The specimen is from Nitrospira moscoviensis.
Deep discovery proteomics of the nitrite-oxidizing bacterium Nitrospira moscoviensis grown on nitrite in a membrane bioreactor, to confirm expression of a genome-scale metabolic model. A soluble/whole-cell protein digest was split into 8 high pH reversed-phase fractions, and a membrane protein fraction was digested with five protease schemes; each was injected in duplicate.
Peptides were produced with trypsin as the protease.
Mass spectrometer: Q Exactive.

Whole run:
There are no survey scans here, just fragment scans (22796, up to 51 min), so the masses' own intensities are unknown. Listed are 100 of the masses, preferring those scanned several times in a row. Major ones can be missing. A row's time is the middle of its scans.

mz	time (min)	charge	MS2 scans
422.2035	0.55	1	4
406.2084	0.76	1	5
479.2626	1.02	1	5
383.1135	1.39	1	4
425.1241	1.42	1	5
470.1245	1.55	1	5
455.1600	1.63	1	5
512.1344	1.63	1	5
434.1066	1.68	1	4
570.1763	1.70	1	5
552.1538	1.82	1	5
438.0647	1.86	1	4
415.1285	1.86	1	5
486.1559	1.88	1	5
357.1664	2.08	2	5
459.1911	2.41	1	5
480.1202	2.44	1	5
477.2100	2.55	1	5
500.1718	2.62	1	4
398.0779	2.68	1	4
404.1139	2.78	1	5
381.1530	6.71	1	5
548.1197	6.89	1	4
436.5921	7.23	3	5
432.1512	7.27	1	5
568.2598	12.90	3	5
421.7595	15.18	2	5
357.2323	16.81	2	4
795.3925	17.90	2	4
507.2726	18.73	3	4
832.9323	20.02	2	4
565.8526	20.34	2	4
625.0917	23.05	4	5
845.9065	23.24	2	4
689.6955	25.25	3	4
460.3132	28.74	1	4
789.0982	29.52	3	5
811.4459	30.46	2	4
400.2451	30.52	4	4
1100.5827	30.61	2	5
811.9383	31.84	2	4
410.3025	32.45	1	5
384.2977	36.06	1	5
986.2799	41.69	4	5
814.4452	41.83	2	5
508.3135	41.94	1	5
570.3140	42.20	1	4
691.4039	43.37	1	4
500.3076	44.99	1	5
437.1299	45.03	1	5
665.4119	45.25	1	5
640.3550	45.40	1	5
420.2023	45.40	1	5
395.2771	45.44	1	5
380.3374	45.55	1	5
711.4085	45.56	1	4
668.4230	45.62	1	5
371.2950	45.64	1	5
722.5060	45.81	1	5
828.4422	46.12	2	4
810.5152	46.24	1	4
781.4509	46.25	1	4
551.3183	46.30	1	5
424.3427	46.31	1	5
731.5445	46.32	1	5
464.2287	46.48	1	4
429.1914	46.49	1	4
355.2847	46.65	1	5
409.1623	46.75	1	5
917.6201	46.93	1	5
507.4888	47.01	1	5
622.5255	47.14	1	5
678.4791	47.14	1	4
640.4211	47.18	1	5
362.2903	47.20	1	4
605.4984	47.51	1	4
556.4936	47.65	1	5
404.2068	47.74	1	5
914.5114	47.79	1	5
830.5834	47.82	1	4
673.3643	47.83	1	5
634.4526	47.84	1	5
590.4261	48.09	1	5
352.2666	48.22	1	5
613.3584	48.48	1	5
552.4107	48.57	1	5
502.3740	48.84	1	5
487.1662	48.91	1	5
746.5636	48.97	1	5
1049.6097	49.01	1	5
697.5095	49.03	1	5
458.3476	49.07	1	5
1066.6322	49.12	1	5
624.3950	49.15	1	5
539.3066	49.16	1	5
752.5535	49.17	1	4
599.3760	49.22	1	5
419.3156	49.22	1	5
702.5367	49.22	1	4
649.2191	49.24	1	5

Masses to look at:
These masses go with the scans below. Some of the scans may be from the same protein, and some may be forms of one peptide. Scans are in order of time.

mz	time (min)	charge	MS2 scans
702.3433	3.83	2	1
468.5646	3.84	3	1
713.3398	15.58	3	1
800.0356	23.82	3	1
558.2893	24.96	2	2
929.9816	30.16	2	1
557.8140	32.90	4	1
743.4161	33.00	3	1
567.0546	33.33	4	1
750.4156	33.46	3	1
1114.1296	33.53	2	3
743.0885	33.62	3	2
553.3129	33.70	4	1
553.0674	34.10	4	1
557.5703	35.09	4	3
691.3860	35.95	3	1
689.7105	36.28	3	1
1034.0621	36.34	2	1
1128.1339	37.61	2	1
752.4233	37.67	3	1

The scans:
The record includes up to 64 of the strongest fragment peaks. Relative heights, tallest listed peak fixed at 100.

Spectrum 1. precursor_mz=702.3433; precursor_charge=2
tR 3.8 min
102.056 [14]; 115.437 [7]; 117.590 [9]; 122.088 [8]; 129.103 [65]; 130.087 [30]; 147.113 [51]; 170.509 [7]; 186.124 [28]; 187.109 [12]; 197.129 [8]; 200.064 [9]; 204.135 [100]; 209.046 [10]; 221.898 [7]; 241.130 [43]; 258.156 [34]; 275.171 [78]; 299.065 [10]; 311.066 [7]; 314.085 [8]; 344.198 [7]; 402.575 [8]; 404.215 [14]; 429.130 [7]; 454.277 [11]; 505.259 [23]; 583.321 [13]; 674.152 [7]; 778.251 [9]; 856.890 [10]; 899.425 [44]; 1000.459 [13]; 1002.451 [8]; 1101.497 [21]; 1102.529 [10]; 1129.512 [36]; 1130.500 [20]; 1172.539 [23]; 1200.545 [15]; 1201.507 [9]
Interpreted peaks: 102.056 imm(E); 129.103 y1-H2O; 130.087 y1-NH3; 147.113 y1; 186.124 y2-H2O; 187.109 y2-NH3; 197.129 int. PV; 204.135 y2; 241.130 b2-NH3; 258.156 b2; 275.171 y3; 404.215 y4; 454.277 b4; 505.259 y5; 583.321 b5; 899.425 b8; 1000.459 b9; 1129.512 b10; 1200.545 b11
Best match: TRPVESNDTEAGK (prob. 99%)
From: OmpA-like domain-containing protein (NITMOv2_2507, A0A0K2GD97)

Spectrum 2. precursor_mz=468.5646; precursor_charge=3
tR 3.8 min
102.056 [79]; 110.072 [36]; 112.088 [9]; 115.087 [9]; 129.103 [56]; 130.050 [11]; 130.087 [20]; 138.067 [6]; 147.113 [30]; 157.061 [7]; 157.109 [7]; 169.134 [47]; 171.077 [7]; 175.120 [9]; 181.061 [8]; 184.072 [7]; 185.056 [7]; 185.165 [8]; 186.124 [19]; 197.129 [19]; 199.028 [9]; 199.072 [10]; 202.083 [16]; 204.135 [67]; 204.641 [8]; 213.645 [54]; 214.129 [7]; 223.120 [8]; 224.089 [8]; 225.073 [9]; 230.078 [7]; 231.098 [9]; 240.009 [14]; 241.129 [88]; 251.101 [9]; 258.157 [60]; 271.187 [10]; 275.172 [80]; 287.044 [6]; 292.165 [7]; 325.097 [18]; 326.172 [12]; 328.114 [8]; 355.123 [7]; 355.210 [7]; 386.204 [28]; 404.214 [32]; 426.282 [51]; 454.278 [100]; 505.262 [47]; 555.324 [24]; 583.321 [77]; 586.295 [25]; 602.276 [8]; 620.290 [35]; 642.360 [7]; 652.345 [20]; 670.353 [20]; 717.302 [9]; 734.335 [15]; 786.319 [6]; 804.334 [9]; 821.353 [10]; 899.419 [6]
Same neutral mass as scan 1, at another charge and at about the same time. Recurring here: scan 1's b4, b5, b8, y1, y2, y3, y4 and y5.
Interpreted peaks: 102.056 imm(E); 112.088 imm(R-NH3); 129.103 y1-H2O; 130.087 y1-NH3; 147.113 y1; 169.134 int. PV-CO; 184.072 int. SN-H2O; 186.124 y2-H2O; 197.129 int. PV; 202.083 int. SN; 204.135 y2; 230.078 int. ND; 231.098 int. TE; 241.129 b2-NH3; 258.157 b2; 275.172 y3; 292.165 b5^2; 326.172 int. PVE; 355.210 b3; 386.204 y4-H2O; 404.214 y4; 426.282 a4; 454.278 b4; 505.262 y5; 555.324 a5; 583.321 b5; 602.276 y6-H2O; 620.290 y6; 642.360 a6; 652.345 b6-H2O; 670.353 b6; 717.302 y7-NH3; 734.335 y7; 804.334 y8-NH3; 899.419 b8
Best match: TRPVESNDTEAGK (prob. 99%)
From: OmpA-like domain-containing protein (NITMOv2_2507, A0A0K2GD97)

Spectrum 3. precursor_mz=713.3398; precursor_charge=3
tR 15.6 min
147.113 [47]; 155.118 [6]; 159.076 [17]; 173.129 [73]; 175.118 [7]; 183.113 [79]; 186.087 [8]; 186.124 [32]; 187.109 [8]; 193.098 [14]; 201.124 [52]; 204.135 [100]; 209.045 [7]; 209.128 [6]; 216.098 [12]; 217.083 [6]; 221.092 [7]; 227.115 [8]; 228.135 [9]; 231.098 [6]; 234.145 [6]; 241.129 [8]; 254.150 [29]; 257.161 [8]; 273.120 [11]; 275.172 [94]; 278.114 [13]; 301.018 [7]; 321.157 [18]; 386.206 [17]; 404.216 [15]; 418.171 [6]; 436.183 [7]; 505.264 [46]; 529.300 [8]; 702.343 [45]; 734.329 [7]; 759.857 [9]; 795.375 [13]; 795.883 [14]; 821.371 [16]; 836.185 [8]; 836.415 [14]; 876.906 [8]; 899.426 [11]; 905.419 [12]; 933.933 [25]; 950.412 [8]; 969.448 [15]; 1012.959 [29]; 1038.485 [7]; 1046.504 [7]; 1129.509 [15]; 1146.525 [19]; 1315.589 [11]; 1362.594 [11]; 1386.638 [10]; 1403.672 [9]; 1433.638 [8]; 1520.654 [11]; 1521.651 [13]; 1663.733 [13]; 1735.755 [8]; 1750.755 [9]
Compared with scan 1, this peptide measures about 734.33 Da heavier. Shared peaks include scan 1's y1, y2, y3, y4 and y5.
Interpreted peaks: 147.113 y1; 159.076 int. SA; 173.129 a2; 183.113 b2-H2O; 186.087 int. AGG; 186.124 y2-H2O; 187.109 y2-NH3; 193.098 int. GY-CO; 201.124 b2; 204.135 y2; 216.098 int. SAG; 217.083 int. DT; 221.092 int. GY; 231.098 int. TE; 254.150 b3-H2O; 257.161 y3-H2O; 273.120 int. SAGG; 275.172 y3; 278.114 int. GGY; 386.206 b5; 404.216 y4; 505.264 y5; 702.343 y13^2; 734.329 y7; 759.857 b15^2; 795.375 y15^2; 795.883 y15^2+i; 821.371 y8; 876.906 y16^2; 905.419 y17^2; 933.933 y18^2; 950.412 y9; 969.448 y19^2; 1012.959 y20^2; 1129.509 y11-NH3; 1146.525 y11; 1403.672 y13
Best match: ISAGGYADTRPVESNDTEAGK (prob. 99%)
From: OmpA-like domain-containing protein (NITMOv2_2507, A0A0K2GD97)

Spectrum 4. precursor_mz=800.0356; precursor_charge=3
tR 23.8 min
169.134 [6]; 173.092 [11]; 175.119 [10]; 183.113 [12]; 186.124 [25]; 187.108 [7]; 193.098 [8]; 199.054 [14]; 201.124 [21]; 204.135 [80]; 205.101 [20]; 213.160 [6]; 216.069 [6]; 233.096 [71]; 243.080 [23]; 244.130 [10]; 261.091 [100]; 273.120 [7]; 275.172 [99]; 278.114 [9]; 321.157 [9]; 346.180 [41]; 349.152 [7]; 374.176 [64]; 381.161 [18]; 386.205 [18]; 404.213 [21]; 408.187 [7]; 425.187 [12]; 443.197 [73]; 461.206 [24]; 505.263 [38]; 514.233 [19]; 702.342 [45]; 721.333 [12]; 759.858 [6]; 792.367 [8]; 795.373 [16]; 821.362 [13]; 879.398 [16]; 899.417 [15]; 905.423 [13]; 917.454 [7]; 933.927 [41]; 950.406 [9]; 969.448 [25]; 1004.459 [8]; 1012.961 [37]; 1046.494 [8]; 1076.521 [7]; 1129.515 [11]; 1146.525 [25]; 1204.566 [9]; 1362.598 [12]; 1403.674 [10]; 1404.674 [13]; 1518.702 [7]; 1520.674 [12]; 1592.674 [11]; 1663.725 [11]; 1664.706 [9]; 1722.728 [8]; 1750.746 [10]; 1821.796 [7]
Compared with scan 3, this peptide measures about 260.09 Da heavier. Shared peaks include scan 3's y11, y13, y13^2, y15^2, y17^2, y18^2, y19^2 and y20^2. Shifted by that mass: scan 3's b2 to 461.206 (b4 here).
Interpreted peaks: 183.113 int. IS-H2O; 186.124 y2-H2O; 187.108 y2-NH3; 201.124 int. IS; 204.135 y2; 233.096 a2; 243.080 b2-H2O; 244.130 y5-H2O^2; 261.091 b2; 273.120 int. SAGG; 275.172 y3; 278.114 int. GGY; 346.180 a3; 349.152 int. AGGY; 374.176 b3; 386.205 y4-H2O; 404.213 y4; 443.197 b4-H2O; 461.206 b4; 505.263 y5; 514.233 b5-H2O; 702.342 y13^2; 759.858 y14^2; 795.373 y15^2; 821.362 y8; 905.423 y17^2; 933.927 y18^2; 950.406 y9; 969.448 y19^2; 1004.459 y20-NH3^2; 1012.961 y20^2; 1146.525 y11; 1403.674 y13; 1404.674 y13+i; 1518.702 y14
Best match: [Formyl]-TMISAGGYADTRPVESNDTEAGK (prob. 90%)
From: OmpA-like domain-containing protein (NITMOv2_2507, A0A0K2GD97)

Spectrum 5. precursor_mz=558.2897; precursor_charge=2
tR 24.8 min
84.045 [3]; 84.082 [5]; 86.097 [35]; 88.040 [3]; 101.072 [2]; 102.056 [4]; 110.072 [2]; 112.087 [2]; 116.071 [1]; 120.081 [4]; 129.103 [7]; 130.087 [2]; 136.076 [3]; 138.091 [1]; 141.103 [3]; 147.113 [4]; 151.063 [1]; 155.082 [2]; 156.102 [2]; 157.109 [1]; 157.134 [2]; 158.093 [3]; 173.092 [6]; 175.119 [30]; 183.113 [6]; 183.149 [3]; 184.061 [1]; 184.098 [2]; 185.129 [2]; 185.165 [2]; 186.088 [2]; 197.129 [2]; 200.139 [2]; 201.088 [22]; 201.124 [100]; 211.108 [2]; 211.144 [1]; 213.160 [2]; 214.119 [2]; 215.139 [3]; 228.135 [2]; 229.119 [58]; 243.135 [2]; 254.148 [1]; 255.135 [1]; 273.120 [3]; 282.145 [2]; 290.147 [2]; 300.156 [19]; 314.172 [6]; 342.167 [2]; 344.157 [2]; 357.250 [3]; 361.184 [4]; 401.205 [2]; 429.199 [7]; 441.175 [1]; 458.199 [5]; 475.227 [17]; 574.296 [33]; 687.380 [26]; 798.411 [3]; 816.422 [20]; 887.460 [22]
Interpreted peaks: 84.045 imm(E-H2O); 86.097 imm(L/I); 88.040 a1; 102.056 imm(E); 112.087 imm(R-NH3); 157.109 y1-H2O; 157.134 int. LA-CO; 158.093 y1-NH3; 173.092 int. AE-CO; 175.119 y1; 185.129 int. LA; 185.165 int. IV-CO; 186.088 int. NA; 201.088 int. AE; 201.124 a2; 211.108 b2-H2O; 213.160 int. IV; 214.119 int. VN; 215.139 int. EI-CO; 229.119 b2; 243.135 int. EI; 273.120 y2-NH3; 282.145 b3-H2O; 290.147 y2; 300.156 b3; 314.172 int. LAE; 344.157 y3-NH3; 361.184 y3; 401.205 a4; 429.199 b4; 458.199 y4-NH3; 475.227 y4; 574.296 y5; 687.380 y6; 798.411 y7-H2O; 816.422 y7; 887.460 y8
Best match: DLAEIVNADR (prob. 99%)
From: OmpA-like domain-containing protein (NITMOv2_2507, A0A0K2GD97)

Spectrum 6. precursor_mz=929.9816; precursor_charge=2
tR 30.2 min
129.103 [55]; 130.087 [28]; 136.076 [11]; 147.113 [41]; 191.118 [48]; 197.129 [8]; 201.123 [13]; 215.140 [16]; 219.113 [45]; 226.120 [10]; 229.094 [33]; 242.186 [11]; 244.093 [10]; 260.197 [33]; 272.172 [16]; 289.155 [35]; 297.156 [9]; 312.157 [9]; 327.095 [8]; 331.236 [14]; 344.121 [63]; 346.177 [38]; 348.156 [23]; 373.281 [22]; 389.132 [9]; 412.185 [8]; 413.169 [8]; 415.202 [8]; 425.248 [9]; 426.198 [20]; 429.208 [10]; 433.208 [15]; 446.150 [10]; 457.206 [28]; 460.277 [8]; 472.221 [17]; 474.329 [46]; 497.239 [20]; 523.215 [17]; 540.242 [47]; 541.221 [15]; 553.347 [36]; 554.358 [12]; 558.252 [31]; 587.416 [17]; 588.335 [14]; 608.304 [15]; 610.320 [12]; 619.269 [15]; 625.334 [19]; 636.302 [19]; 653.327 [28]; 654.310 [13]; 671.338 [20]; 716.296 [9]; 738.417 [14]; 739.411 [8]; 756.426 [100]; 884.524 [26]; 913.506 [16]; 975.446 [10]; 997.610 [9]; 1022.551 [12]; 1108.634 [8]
Interpreted peaks: no ion series assigned
Best match: unidentified

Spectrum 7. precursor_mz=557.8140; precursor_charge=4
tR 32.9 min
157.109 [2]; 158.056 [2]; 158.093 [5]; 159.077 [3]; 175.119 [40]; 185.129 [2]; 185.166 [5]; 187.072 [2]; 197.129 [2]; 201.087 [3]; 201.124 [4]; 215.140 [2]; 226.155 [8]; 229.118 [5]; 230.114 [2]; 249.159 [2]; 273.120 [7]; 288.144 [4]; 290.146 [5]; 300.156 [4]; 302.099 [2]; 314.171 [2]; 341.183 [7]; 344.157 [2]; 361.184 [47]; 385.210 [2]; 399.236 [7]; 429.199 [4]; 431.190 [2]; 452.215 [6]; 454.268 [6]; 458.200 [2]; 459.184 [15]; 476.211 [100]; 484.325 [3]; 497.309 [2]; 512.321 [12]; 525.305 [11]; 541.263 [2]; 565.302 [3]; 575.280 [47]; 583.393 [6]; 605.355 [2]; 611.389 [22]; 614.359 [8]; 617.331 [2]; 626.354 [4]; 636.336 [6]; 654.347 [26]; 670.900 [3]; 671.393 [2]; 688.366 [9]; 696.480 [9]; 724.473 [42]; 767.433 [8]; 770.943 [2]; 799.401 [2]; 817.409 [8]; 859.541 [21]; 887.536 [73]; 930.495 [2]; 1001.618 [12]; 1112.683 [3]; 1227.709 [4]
Relative to scan 5, this peptide measures about 1112.66 Da heavier. Shared peaks include scan 5's y1, y2 and y3.
Interpreted peaks: 157.109 y1-H2O; 158.093 y1-NH3; 159.077 int. N[Deamidated]A-CO; 175.119 y1; 185.129 int. LA; 187.072 int. N[Deamidated]A; 201.087 int. AE; 201.124 int. DL-CO; 226.155 int. PK; 229.118 int. DL; 273.120 y2-NH3; 288.144 y5^2; 290.146 y2; 300.156 int. DLA; 302.099 int. N[Deamidated]AD; 314.171 int. LAE; 341.183 int. PKD; 344.157 y3-NH3; 361.184 y3; 399.236 b3; 429.199 int. DLAE; 454.268 int. PKDL; 458.200 y4-H2O; 459.184 y4-NH3; 476.211 y4; 484.325 a4; 512.321 b4; 525.305 int. PKDLA; 575.280 y5; 583.393 a5; 605.355 b10-H2O^2; 611.389 b5; 614.359 b10^2; 654.347 int. PKDLAE; 670.900 b11^2; 688.366 y6; 696.480 a6; 724.473 b6; 770.943 b13^2; 799.401 y7-H2O; 817.409 y7; 859.541 a7; 887.536 b7; 1112.683 b9; 1227.709 b10
Best match: RIEIVLYPKDLAEIVN[Deamidated]ADR (prob. 99%)
From: OmpA-like domain-containing protein (NITMOv2_2507, A0A0K2GD97)

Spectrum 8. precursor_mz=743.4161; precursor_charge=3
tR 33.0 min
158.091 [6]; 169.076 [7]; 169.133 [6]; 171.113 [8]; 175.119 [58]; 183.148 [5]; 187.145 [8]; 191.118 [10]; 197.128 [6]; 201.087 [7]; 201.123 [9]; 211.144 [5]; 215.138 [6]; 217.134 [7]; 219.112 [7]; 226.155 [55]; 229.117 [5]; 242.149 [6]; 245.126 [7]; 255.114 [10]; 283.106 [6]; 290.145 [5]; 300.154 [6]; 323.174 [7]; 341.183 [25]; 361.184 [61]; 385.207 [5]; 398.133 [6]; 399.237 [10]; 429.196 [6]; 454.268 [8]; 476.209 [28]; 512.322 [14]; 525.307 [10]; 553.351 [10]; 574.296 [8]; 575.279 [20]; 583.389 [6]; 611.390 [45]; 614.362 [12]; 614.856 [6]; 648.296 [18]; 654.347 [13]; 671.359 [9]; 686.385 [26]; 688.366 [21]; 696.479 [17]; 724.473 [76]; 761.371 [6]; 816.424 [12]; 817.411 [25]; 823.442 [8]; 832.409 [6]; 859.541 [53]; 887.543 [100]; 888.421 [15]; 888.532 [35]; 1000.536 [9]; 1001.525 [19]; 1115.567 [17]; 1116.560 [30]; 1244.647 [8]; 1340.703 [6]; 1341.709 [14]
Same neutral mass as scan 7, at another charge and at about the same time. Recurring here: scan 7's b10^2, y1, y2, y3, y4, y5, y6 and y7.
Interpreted peaks: 158.091 y1-NH3; 175.119 y1; 191.118 b3-H2O^2; 201.087 int. AE; 201.123 int. DL-CO; 226.155 int. PK; 229.117 int. DL; 290.145 y2; 300.154 int. DLA; 341.183 int. PKD; 361.184 y3; 399.237 b3; 429.196 int. DLAE; 454.268 int. PKDL; 476.209 y4; 512.322 b4; 525.307 int. PKDLA; 575.279 y5; 611.390 b5; 614.362 b10^2; 654.347 int. PKDLAE; 671.359 y12^2; 688.366 y6; 696.479 a6; 724.473 b6; 817.411 y7; 859.541 a7; 887.543 b7; 1001.525 y9; 1116.560 y10; 1244.647 y11; 1341.709 y12
Best match: RIEIVLYPKDLAEIVN[Deamidated]ADR (prob. 99%)
From: OmpA-like domain-containing protein (NITMOv2_2507, A0A0K2GD97)

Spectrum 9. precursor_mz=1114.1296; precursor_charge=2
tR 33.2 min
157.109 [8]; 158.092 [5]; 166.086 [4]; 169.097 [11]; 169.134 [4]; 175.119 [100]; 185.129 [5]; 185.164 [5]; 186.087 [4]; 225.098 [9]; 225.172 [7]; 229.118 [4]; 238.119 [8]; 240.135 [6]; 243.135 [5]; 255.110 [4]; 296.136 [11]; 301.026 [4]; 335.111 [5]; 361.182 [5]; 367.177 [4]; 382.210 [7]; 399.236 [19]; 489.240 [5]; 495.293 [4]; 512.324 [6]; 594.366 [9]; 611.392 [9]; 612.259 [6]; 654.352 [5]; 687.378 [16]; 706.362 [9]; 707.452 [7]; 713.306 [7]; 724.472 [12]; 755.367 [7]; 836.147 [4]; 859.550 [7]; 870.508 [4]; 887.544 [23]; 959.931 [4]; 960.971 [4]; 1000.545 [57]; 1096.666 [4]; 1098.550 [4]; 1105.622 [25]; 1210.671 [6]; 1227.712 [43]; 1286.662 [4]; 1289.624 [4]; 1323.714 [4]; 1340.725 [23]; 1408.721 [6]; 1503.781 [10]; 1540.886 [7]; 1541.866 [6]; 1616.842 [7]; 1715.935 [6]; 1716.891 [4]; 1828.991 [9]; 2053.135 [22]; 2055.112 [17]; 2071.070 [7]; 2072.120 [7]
Relative to scan 8, this peptide measures about 0.98 Da lighter. The peaks in common include scan 8's b3, b4, b5, b6, b7, y1 and y3. Moved by the same mass: that scan's y6 to 687.378, y9 to 1000.545, y12 to 1340.725.
Interpreted peaks: 157.109 y1-H2O; 158.092 y1-NH3; 175.119 y1; 185.129 int. LA; 186.087 int. NA; 229.118 int. DL; 243.135 int. IE; 361.182 y3; 382.210 b3-NH3; 399.236 b3; 495.293 b4-NH3; 512.324 b4; 594.366 b5-NH3; 611.392 b5; 654.352 int. PKDLAE; 687.378 y6; 707.452 b6-NH3; 724.472 b6; 870.508 b7-NH3; 887.544 b7; 1000.545 y9; 1098.550 y10-NH3; 1105.622 precursor-NH3^2; 1210.671 b10-NH3; 1227.712 b10; 1340.725 y12; 1503.781 y13; 1540.886 b13; 1715.935 y15; 2053.135 b18
Best match: RIEIVLYPKDLAEIVNADR (prob. 99%)
From: OmpA-like domain-containing protein (NITMOv2_2507, A0A0K2GD97)

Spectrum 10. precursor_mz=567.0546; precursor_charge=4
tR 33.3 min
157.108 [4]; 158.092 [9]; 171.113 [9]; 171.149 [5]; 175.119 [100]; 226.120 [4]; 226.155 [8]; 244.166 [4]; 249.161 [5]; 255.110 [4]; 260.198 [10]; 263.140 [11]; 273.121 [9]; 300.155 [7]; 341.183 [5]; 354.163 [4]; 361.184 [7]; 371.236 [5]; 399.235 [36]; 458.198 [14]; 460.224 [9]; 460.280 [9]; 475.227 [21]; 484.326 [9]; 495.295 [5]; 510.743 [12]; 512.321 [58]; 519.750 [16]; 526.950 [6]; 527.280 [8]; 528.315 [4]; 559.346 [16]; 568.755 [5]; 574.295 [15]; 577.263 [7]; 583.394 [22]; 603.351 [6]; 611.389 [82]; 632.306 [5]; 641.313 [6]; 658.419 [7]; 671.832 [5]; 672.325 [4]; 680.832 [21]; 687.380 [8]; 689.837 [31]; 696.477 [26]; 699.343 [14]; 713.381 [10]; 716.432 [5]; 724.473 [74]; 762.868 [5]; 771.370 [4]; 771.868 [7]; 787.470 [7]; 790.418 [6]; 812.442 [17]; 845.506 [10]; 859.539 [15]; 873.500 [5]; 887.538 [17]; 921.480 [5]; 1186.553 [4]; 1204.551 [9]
Against scan 9, the neutral mass is about 37.94 Da heavier. The peaks in common include that scan's b3, b4, b5, b6, b7, y1, y3 and y6.
Interpreted peaks: 157.108 y1-H2O; 158.092 y1-NH3; 175.119 y1; 226.155 int. PK; 273.121 y2-NH3; 300.155 int. DLA; 341.183 int. PKD; 361.184 y3; 399.235 b3; 458.198 y4-NH3; 460.224 y12^3; 475.227 y4; 484.326 a4; 495.295 b4-NH3; 510.743 y9-H2O^2; 512.321 b4; 519.750 y9^2; 526.950 b13^3; 527.280 b13^3+i; 568.755 y10-NH3^2; 574.295 y5; 577.263 y10^2; 583.394 a5; 611.389 b5; 632.306 y11-H2O^2; 641.313 y11^2; 680.832 y12-H2O^2; 687.380 y6; 689.837 y12^2; 696.477 a6; 724.473 b6; 771.370 y13^2; 771.868 y13^2+i; 859.539 a7; 887.538 b7
Best match: RIEIVLYPKDLAEIVNADR, carrying a calcium ion in place of two protons (+37.947 Da) at an undetermined site (prob. 90%)
From: OmpA-like domain-containing protein (NITMOv2_2507, A0A0K2GD97)

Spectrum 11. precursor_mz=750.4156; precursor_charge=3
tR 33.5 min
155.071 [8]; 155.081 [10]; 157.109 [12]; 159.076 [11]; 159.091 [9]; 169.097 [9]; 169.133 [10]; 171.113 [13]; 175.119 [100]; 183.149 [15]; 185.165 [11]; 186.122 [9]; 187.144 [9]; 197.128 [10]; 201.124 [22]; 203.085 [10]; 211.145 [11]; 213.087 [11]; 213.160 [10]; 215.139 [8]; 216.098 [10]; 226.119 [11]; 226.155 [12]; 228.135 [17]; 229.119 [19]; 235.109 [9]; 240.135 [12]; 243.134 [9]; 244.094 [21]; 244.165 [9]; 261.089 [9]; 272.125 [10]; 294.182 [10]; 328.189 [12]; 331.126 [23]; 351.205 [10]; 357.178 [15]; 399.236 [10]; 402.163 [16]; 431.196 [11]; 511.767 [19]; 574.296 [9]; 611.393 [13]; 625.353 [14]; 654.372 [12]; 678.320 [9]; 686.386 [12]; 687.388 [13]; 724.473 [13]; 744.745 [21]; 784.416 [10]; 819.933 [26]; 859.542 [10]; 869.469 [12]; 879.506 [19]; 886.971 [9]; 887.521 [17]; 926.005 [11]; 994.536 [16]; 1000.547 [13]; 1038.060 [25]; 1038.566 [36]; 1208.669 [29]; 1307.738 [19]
Against scan 9, the neutral mass is about 21.98 Da heavier. Shared peaks include scan 9's b3, b5, b6, y1, y6 and y9.
Interpreted peaks: 157.109 y1-H2O; 175.119 y1; 399.236 b3; 574.296 y5; 611.393 b5; 625.353 b10^2; 687.388 y6; 724.473 b6; 744.745 precursor-NH3^3; 819.933 y14^2; 859.542 a7; 869.469 y15^2; 879.506 b15-NH3^2; 887.521 b7; 926.005 y16^2; 1000.547 y9; 1038.060 b18^2; 1038.566 y18-NH3^2
Best match: RIEIVLYPKDLAEIVNADR with a sodium ion in place of a proton (+21.982 Da); the site is not settled (prob. 90%)
From: OmpA-like domain-containing protein (NITMOv2_2507, A0A0K2GD97)

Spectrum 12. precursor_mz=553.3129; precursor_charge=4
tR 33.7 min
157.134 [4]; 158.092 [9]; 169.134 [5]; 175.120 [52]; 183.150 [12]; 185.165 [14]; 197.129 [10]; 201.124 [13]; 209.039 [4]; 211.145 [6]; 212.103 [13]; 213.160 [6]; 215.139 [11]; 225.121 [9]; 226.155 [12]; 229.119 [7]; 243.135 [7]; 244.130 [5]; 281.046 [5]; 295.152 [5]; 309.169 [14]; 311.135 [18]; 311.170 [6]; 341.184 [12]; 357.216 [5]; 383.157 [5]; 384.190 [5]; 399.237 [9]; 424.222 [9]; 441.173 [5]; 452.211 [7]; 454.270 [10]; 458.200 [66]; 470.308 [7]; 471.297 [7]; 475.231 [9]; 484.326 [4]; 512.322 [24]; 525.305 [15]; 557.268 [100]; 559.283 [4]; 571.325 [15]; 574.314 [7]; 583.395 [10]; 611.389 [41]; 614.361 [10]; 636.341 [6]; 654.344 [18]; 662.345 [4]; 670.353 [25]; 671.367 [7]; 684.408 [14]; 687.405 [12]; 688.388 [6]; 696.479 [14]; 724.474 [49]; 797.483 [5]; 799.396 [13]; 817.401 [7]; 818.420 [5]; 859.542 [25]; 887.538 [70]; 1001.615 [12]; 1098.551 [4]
Compared with scan 9, this peptide measures about 17.02 Da lighter. The peaks in common include scan 9's b3, b4, b5, b6, b7 and y1. Moved by the same mass: scan 9's y6 to 670.353.
Interpreted peaks: 158.092 y1-NH3; 175.120 y1; 185.165 int. IV-CO; 201.124 int. DL-CO; 213.160 int. IV; 215.139 int. IE-CO; 226.155 int. PK; 229.119 int. DL; 243.135 int. IE; 244.130 int. KD; 341.184 int. PKD; 357.216 int. KDL; 383.157 int. VN[Ammonia-loss]AD; 399.237 b3; 441.173 y4-NH3; 454.270 int. PKDL; 458.200 y4; 484.326 a4; 512.322 b4; 525.305 int. PKDLA; 557.268 y5; 583.395 a5; 611.389 b5; 614.361 b10^2; 654.344 int. PKDLAE; 662.345 y12^2; 670.353 y6; 696.479 a6; 724.474 b6; 799.396 y7; 859.542 a7; 887.538 b7; 1098.551 y10
Best match: RIEIVLYPKDLAEIVN[Ammonia-loss]ADR (prob. 70%) / anything else (prob. 30%)
From: OmpA-like domain-containing protein (NITMOv2_2507, A0A0K2GD97), if the peptide is right

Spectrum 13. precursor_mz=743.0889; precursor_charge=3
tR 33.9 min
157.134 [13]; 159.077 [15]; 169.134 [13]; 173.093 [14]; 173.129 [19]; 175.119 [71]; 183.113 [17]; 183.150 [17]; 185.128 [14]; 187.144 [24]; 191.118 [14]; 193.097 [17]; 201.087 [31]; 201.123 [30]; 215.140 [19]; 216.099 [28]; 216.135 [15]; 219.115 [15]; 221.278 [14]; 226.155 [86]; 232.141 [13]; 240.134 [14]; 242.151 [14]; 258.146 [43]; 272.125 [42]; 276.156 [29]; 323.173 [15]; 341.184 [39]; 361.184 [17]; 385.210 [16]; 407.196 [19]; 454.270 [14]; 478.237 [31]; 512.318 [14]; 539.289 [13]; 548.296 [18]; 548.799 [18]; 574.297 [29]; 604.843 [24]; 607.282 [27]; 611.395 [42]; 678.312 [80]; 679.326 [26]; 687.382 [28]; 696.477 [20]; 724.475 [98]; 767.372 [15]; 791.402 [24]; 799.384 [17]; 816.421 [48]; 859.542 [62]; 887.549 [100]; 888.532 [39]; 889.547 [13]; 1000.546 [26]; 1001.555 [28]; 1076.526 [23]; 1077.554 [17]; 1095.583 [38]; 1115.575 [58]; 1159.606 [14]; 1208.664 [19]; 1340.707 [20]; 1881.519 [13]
The same neutral mass as scan 9, at another charge. Shared peaks include that scan's b5, b6, b7, y1, y3, y6, y9 and y12.
Interpreted peaks: 175.119 y1; 191.118 b3-H2O^2; 341.184 int. PKD; 361.184 y3; 454.270 int. PKDL; 512.318 b4; 574.297 y5; 611.395 b5; 687.382 y6; 696.477 a6; 724.475 b6; 799.384 y7-NH3; 816.421 y7; 859.542 a7; 887.549 b7; 1000.546 y9; 1001.555 y9+i; 1115.575 y10; 1340.707 y12
Best match: RIEIVLYPKDLAEIVNADR (prob. 99%)
From: OmpA-like domain-containing protein (NITMOv2_2507, A0A0K2GD97)

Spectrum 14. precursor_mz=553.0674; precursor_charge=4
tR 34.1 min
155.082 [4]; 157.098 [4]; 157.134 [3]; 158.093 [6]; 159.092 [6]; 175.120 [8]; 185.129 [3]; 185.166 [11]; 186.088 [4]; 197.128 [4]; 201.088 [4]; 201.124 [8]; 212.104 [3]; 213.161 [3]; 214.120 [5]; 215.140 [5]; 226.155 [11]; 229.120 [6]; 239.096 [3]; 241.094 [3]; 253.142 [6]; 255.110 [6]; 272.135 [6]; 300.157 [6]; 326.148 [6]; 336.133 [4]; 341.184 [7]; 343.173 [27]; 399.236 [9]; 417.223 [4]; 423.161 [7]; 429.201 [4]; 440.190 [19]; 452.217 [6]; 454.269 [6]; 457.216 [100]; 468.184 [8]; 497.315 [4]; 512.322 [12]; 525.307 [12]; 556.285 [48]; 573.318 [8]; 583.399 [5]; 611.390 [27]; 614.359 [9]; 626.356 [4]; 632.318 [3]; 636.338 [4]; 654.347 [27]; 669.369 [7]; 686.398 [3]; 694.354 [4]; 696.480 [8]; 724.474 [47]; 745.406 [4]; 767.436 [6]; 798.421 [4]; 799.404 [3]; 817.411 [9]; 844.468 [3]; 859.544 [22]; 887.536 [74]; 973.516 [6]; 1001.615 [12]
Against scan 9, this peptide measures about 18.00 Da lighter. The peaks in common include scan 9's b3, b4, b5, b6, b7 and y1. Shifted by that mass: scan 9's y3 to 343.173, y6 to 669.369.
Interpreted peaks: 157.134 int. LA-CO; 158.093 y1-NH3; 175.120 y1; 185.129 int. LA; 185.166 int. IV-CO; 186.088 int. NA; 201.088 int. AE; 201.124 int. DL-CO; 213.161 int. IV; 214.120 int. VN; 226.155 int. PK; 229.120 int. DL; 255.110 y2-NH3; 272.135 y2; 300.157 int. DLA; 326.148 y3-NH3; 341.184 int. PKD; 343.173 y3; 399.236 b3; 429.201 int. DLAE; 440.190 y4-NH3; 454.269 int. PKDL; 457.216 y4; 512.322 b4; 525.307 int. PKDLA; 556.285 y5; 611.390 b5; 614.359 b10^2; 654.347 int. PKDLAE; 669.369 y6; 696.480 a6; 724.474 b6; 859.544 a7; 887.536 b7
Best match: RIEIVLYPKDLAEIVNAD[Dehydrated]R (prob. 90%)
From: OmpA-like domain-containing protein (NITMOv2_2507, A0A0K2GD97)

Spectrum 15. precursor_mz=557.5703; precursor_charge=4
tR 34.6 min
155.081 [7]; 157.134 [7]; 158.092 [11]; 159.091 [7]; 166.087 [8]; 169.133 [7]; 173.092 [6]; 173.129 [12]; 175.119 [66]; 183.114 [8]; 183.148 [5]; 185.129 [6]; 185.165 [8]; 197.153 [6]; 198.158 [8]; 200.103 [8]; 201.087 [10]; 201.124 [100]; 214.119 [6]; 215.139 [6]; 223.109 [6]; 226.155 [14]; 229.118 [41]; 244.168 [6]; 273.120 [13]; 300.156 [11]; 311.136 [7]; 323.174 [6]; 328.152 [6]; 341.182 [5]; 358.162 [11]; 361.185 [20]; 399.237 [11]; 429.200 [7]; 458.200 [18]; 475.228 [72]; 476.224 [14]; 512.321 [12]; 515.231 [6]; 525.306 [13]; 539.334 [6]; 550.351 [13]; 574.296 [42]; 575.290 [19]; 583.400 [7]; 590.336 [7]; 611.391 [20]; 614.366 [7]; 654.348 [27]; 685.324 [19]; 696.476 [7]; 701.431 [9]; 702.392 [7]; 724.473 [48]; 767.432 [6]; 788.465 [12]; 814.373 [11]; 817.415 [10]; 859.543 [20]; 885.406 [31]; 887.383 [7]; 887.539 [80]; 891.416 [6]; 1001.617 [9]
Same neutral mass as scan 13, at another charge. Shared peaks include scan 13's b4, b5, b6, b7, y1, y3 and y5.
Interpreted peaks: 157.134 int. LA-CO; 158.092 y1-NH3; 173.092 int. AE-CO; 175.119 y1; 185.129 int. LA; 201.087 int. AE; 201.124 int. DL-CO; 214.119 int. VN; 226.155 int. PK; 229.118 int. DL; 273.120 y2-NH3; 300.156 int. DLA; 341.182 int. PKD; 361.185 y3; 399.237 b3; 429.200 int. DLAE; 458.200 y4-NH3; 475.228 y4; 512.321 b4; 525.306 int. PKDLA; 574.296 y5; 611.391 b5; 614.366 b10^2; 654.348 int. PKDLAE; 696.476 a6; 724.473 b6; 859.543 a7; 887.539 b7
Best match: RIEIVLYPKDLAEIVNADR (prob. 99%)
From: OmpA-like domain-containing protein (NITMOv2_2507, A0A0K2GD97)

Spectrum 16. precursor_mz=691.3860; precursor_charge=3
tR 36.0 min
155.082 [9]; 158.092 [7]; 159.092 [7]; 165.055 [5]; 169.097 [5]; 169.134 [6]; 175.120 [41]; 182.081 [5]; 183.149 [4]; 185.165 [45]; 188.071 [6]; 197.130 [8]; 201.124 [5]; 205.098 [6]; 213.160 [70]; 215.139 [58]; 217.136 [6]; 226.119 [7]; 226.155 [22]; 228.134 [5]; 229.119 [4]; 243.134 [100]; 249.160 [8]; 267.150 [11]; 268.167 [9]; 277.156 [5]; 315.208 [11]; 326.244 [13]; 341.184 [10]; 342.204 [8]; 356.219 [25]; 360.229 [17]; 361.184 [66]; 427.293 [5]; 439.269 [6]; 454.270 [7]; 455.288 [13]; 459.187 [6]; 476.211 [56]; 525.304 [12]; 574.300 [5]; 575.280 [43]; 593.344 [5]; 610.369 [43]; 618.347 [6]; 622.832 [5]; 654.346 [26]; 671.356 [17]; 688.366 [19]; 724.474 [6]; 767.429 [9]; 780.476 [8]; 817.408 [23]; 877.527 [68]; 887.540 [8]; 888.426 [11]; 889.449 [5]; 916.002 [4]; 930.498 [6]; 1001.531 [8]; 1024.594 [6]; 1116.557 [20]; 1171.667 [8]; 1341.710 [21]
Compared with scan 8, the neutral mass is about 156.09 Da lighter. Recurring here: that scan's y4, y5, y6, y7, y9, y10, y12 and y12^2. Moved by the same mass: scan 8's b5 to 455.288 (b4 here).
Interpreted peaks: 158.092 y1-NH3; 175.120 y1; 185.165 int. IV-CO; 201.124 int. DL-CO; 213.160 int. IV; 215.139 a2; 226.155 int. PK; 229.119 int. DL; 243.134 b2; 249.160 int. LY-CO; 277.156 int. LY; 326.244 int. IVL; 341.184 int. PKD; 342.204 int. EIV; 356.219 b3; 361.184 y3; 427.293 a4; 454.270 int. PKDL; 455.288 b4; 459.187 y4-NH3; 476.211 y4; 525.304 int. PKDLA; 575.280 y5; 622.832 y11^2; 654.346 int. PKDLAE; 671.356 y12^2; 688.366 y6; 817.408 y7; 1001.531 y9; 1116.557 y10; 1341.710 y12
Best match: IEIVLYPKDLAEIVN[Deamidated]ADR (prob. 98%)
From: OmpA-like domain-containing protein (NITMOv2_2507, A0A0K2GD97)

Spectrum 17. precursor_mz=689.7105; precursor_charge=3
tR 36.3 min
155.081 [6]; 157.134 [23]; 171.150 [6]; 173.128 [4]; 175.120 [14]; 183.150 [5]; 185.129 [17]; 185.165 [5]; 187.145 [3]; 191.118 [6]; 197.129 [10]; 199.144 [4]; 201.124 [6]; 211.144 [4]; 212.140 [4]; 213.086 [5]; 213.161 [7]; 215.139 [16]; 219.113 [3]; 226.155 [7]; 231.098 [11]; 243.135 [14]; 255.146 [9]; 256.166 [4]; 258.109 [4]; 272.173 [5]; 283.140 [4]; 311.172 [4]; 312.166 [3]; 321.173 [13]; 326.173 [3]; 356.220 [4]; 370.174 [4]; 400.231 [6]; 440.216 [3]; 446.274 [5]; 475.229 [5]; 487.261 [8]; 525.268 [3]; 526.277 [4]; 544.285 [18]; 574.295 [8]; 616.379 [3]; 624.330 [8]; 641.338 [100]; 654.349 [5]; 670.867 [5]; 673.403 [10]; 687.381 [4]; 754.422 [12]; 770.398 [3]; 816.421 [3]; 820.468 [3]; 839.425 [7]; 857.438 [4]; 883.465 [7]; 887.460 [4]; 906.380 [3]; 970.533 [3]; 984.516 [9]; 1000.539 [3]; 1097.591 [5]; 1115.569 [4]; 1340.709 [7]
Interpreted peaks: 155.081 int. PG; 157.134 a2; 173.128 int. TV-CO; 175.120 y1; 183.150 int. LP-CO; 185.129 b2; 187.145 int. LT-CO; 197.129 int. LT-H2O; 201.124 int. TV; 211.144 int. LP; 213.086 int. ET-H2O; 215.139 int. LT; 231.098 int. ET; 243.135 int. EL; 255.146 y2-NH3; 256.166 b3; 258.109 int. AGE; 272.173 y2; 312.166 y7-H2O^2; 321.173 y7^2; 370.174 int. PGSGA; 400.231 y4; 487.261 y5; 525.268 b6-H2O; 526.277 y6-H2O; 544.285 y6; 624.330 b7-H2O; 641.338 y7; 754.422 y8; 839.425 b9-H2O; 857.438 b9; 883.465 y9; 984.516 y10; 1097.591 y11
Best match: ALAGETVQSLLTELPGSGAPR (prob. 99%)
From: Ribonuclease BN (NITMOv2_1984, A0A0K2GBS7)

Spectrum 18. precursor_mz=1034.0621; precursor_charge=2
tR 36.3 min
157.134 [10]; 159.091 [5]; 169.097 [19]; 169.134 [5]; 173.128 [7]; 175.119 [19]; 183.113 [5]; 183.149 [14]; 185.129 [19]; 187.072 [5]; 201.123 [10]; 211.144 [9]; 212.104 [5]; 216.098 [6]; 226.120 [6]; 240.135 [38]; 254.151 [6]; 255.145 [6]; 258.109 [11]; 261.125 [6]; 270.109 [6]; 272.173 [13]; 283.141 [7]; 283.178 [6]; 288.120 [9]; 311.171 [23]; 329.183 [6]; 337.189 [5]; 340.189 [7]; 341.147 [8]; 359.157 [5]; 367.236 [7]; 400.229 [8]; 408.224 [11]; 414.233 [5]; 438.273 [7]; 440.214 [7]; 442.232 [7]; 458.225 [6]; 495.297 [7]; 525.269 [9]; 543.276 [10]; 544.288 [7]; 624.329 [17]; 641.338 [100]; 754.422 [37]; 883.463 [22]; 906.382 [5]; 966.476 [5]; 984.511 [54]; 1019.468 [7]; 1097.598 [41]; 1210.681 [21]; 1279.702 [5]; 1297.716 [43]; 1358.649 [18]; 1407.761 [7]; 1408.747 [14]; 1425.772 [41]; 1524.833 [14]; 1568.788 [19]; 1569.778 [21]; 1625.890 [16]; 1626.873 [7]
The same neutral mass as scan 17, at another charge and at about the same time. Recurring here: scan 17's y2, y4, y6, y7, y8, y9, y10 and y11.
Interpreted peaks: 157.134 a2; 169.097 int. AP; 173.128 int. TV-CO; 175.119 y1; 183.113 int. TV-H2O; 183.149 int. LP-CO; 185.129 b2; 187.072 int. GE; 201.123 int. TV; 211.144 int. LP; 216.098 int. QS; 226.120 int. GAP; 255.145 y2-NH3; 258.109 int. AGE; 270.109 int. GET-H2O; 272.173 y2; 288.120 int. GET; 311.171 int. TVQ-H2O; 329.183 int. TVQ; 340.189 int. ELP; 359.157 int. AGET; 400.229 y4; 414.233 a5; 442.232 b5; 458.225 int. ETVQ; 525.269 b6-H2O; 543.276 b6; 544.288 y6; 641.338 y7; 754.422 y8; 883.463 y9; 984.511 y10; 1097.598 y11; 1210.681 y12; 1279.702 y13-H2O; 1297.716 y13; 1407.761 y14-H2O; 1425.772 y14; 1524.833 y15; 1625.890 y16
Best match: ALAGETVQSLLTELPGSGAPR (prob. 99%)
From: Ribonuclease BN (NITMOv2_1984, A0A0K2GBS7)

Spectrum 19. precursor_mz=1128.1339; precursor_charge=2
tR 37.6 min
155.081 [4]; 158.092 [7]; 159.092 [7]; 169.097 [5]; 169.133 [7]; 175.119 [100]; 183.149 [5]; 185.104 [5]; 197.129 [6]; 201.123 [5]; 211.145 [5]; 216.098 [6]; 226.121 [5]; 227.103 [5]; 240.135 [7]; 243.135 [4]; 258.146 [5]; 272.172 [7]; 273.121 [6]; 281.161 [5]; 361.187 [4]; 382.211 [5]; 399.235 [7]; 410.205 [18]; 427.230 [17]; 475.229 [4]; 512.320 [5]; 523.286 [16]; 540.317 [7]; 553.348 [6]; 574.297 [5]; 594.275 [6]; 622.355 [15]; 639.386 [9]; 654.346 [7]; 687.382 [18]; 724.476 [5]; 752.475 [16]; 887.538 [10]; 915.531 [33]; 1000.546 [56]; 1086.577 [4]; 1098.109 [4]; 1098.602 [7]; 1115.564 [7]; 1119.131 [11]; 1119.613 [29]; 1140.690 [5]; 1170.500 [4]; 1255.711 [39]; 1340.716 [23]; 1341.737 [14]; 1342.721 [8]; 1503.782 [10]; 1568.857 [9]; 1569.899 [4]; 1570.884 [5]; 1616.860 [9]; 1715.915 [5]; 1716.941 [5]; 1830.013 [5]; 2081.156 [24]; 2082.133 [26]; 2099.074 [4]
Relative to scan 15, this peptide measures about 28.00 Da heavier. The peaks in common include that scan's y1, y3, y4 and y5. Shifted by that mass: that scan's b3 to 427.230, b4 to 540.317, b5 to 639.386, b6 to 752.475, b7 to 915.531.
Interpreted peaks: 158.092 y1-NH3; 175.119 y1; 185.104 b1; 243.135 int. IE; 273.121 y2-NH3; 281.161 b2-NH3; 361.187 y3; 399.235 a3; 410.205 b3-NH3; 427.230 b3; 475.229 y4; 512.320 a4; 523.286 b4-NH3; 540.317 b4; 574.297 y5; 622.355 b5-NH3; 639.386 b5; 654.346 int. PKDLAE; 687.382 y6; 724.476 a6; 752.475 b6; 887.538 a7; 915.531 b7; 1000.546 y9; 1115.564 y10; 1119.131 precursor-H2O^2; 1119.613 precursor-NH3^2; 1140.690 b9; 1255.711 b10; 1340.716 y12; 1503.782 y13; 1568.857 b13; 1616.860 y14; 1715.915 y15; 2081.156 b18
Best match: [Formyl]-RIEIVLYPKDLAEIVNADR (prob. 90%)
From: OmpA-like domain-containing protein (NITMOv2_2507, A0A0K2GD97)

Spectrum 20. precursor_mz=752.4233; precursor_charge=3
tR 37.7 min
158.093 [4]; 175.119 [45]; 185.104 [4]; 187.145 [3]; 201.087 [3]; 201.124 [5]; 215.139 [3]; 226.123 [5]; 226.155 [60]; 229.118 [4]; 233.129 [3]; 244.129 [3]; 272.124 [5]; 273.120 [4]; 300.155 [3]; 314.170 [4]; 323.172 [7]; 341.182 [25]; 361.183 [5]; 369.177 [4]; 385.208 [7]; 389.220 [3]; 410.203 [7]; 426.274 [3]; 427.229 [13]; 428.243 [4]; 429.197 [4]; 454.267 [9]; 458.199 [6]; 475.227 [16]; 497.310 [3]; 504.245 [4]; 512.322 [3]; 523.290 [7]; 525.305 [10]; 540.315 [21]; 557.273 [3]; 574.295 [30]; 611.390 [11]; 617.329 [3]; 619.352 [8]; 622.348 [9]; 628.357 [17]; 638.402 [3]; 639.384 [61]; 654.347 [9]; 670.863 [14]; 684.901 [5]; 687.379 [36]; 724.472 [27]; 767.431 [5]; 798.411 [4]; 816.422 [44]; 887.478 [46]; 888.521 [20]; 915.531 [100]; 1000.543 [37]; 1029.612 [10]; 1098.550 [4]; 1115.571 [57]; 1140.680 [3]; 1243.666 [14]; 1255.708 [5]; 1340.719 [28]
The same neutral mass as scan 19, at another charge and at about the same time. Recurring here: scan 19's y1, y3, y4, y5, y6, y9, y10 and y12.
Interpreted peaks: 158.093 y1-NH3; 175.119 y1; 185.104 b1; 201.087 int. AE; 201.124 int. DL-CO; 226.155 int. PK; 229.118 int. DL; 244.129 int. KD; 273.120 y2-NH3; 300.155 int. DLA; 314.170 int. LAE; 341.182 int. PKD; 361.183 y3; 389.220 int. YPK; 410.203 b3-NH3; 427.229 b3; 429.197 int. DLAE; 454.267 int. PKDL; 458.199 y4-NH3; 475.227 y4; 504.245 int. YPKD; 512.322 a4; 523.290 b4-NH3; 525.305 int. PKDLA; 540.315 b4; 557.273 y5-NH3; 574.295 y5; 611.390 a5; 619.352 b10-H2O^2; 628.357 b10^2; 639.384 b5; 654.347 int. PKDLAE; 670.863 y12^2; 684.901 b11^2; 687.379 y6; 798.411 y7-H2O; 816.422 y7; 915.531 b7; 1000.543 y9; 1098.550 y10-NH3; 1115.571 y10; 1140.680 b9; 1243.666 y11; 1255.708 b10; 1340.719 y12
Best match: [Formyl]-RIEIVLYPKDLAEIVNADR (prob. 90%)
From: OmpA-like domain-containing protein (NITMOv2_2507, A0A0K2GD97)

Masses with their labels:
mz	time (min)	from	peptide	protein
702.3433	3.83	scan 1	TRPVESNDTEAGK	OmpA-like domain-containing protein (A0A0K2GD97)
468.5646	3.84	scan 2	TRPVESNDTEAGK	OmpA-like domain-containing protein (A0A0K2GD97)
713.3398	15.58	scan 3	ISAGGYADTRPVESNDTEAGK	OmpA-like domain-containing protein (A0A0K2GD97)
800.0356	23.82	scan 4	[Formyl]-TMISAGGYADTRPVESNDTEAGK	OmpA-like domain-containing protein (A0A0K2GD97)
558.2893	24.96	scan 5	DLAEIVNADR	OmpA-like domain-containing protein (A0A0K2GD97)
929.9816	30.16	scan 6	no label	-
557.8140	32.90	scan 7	RIEIVLYPKDLAEIVN[Deamidated]ADR	OmpA-like domain-containing protein (A0A0K2GD97)
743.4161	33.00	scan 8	RIEIVLYPKDLAEIVN[Deamidated]ADR	OmpA-like domain-containing protein (A0A0K2GD97)
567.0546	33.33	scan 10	RIEIVLYPKDLAEIVNADR + a calcium ion in place of two protons (+37.947 Da) (site open)	OmpA-like domain-containing protein (A0A0K2GD97)
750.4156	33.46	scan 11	RIEIVLYPKDLAEIVNADR, carrying a sodium ion in place of a proton (+21.982 Da) at an undetermined site	OmpA-like domain-containing protein (A0A0K2GD97)
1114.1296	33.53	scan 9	RIEIVLYPKDLAEIVNADR	OmpA-like domain-containing protein (A0A0K2GD97)
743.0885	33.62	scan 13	RIEIVLYPKDLAEIVNADR	OmpA-like domain-containing protein (A0A0K2GD97)
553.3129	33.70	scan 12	RIEIVLYPKDLAEIVN[Ammonia-loss]ADR (uncertain)	OmpA-like domain-containing protein (A0A0K2GD97), if the peptide is right
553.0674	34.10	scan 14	RIEIVLYPKDLAEIVNAD[Dehydrated]R	OmpA-like domain-containing protein (A0A0K2GD97)
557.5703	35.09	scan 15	RIEIVLYPKDLAEIVNADR	OmpA-like domain-containing protein (A0A0K2GD97)
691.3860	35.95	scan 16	IEIVLYPKDLAEIVN[Deamidated]ADR	OmpA-like domain-containing protein (A0A0K2GD97)
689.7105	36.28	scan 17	ALAGETVQSLLTELPGSGAPR	Ribonuclease BN (A0A0K2GBS7)
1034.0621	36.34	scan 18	ALAGETVQSLLTELPGSGAPR	Ribonuclease BN (A0A0K2GBS7)
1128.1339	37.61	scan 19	[Formyl]-RIEIVLYPKDLAEIVNADR	OmpA-like domain-containing protein (A0A0K2GD97)
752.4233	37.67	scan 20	[Formyl]-RIEIVLYPKDLAEIVNADR	OmpA-like domain-containing protein (A0A0K2GD97)

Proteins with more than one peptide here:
- Scans 1, 2, 3, 4, 5, 7, 8, 9, 10, 11, 13, 14, 15, 16, 19 and 20: 6 peptides of OmpA-like domain-containing protein (NITMOv2_2507, A0A0K2GD97). These scans cover residues 468-490 and 495-513 of its 513 residues. Scan 12 may belong here too.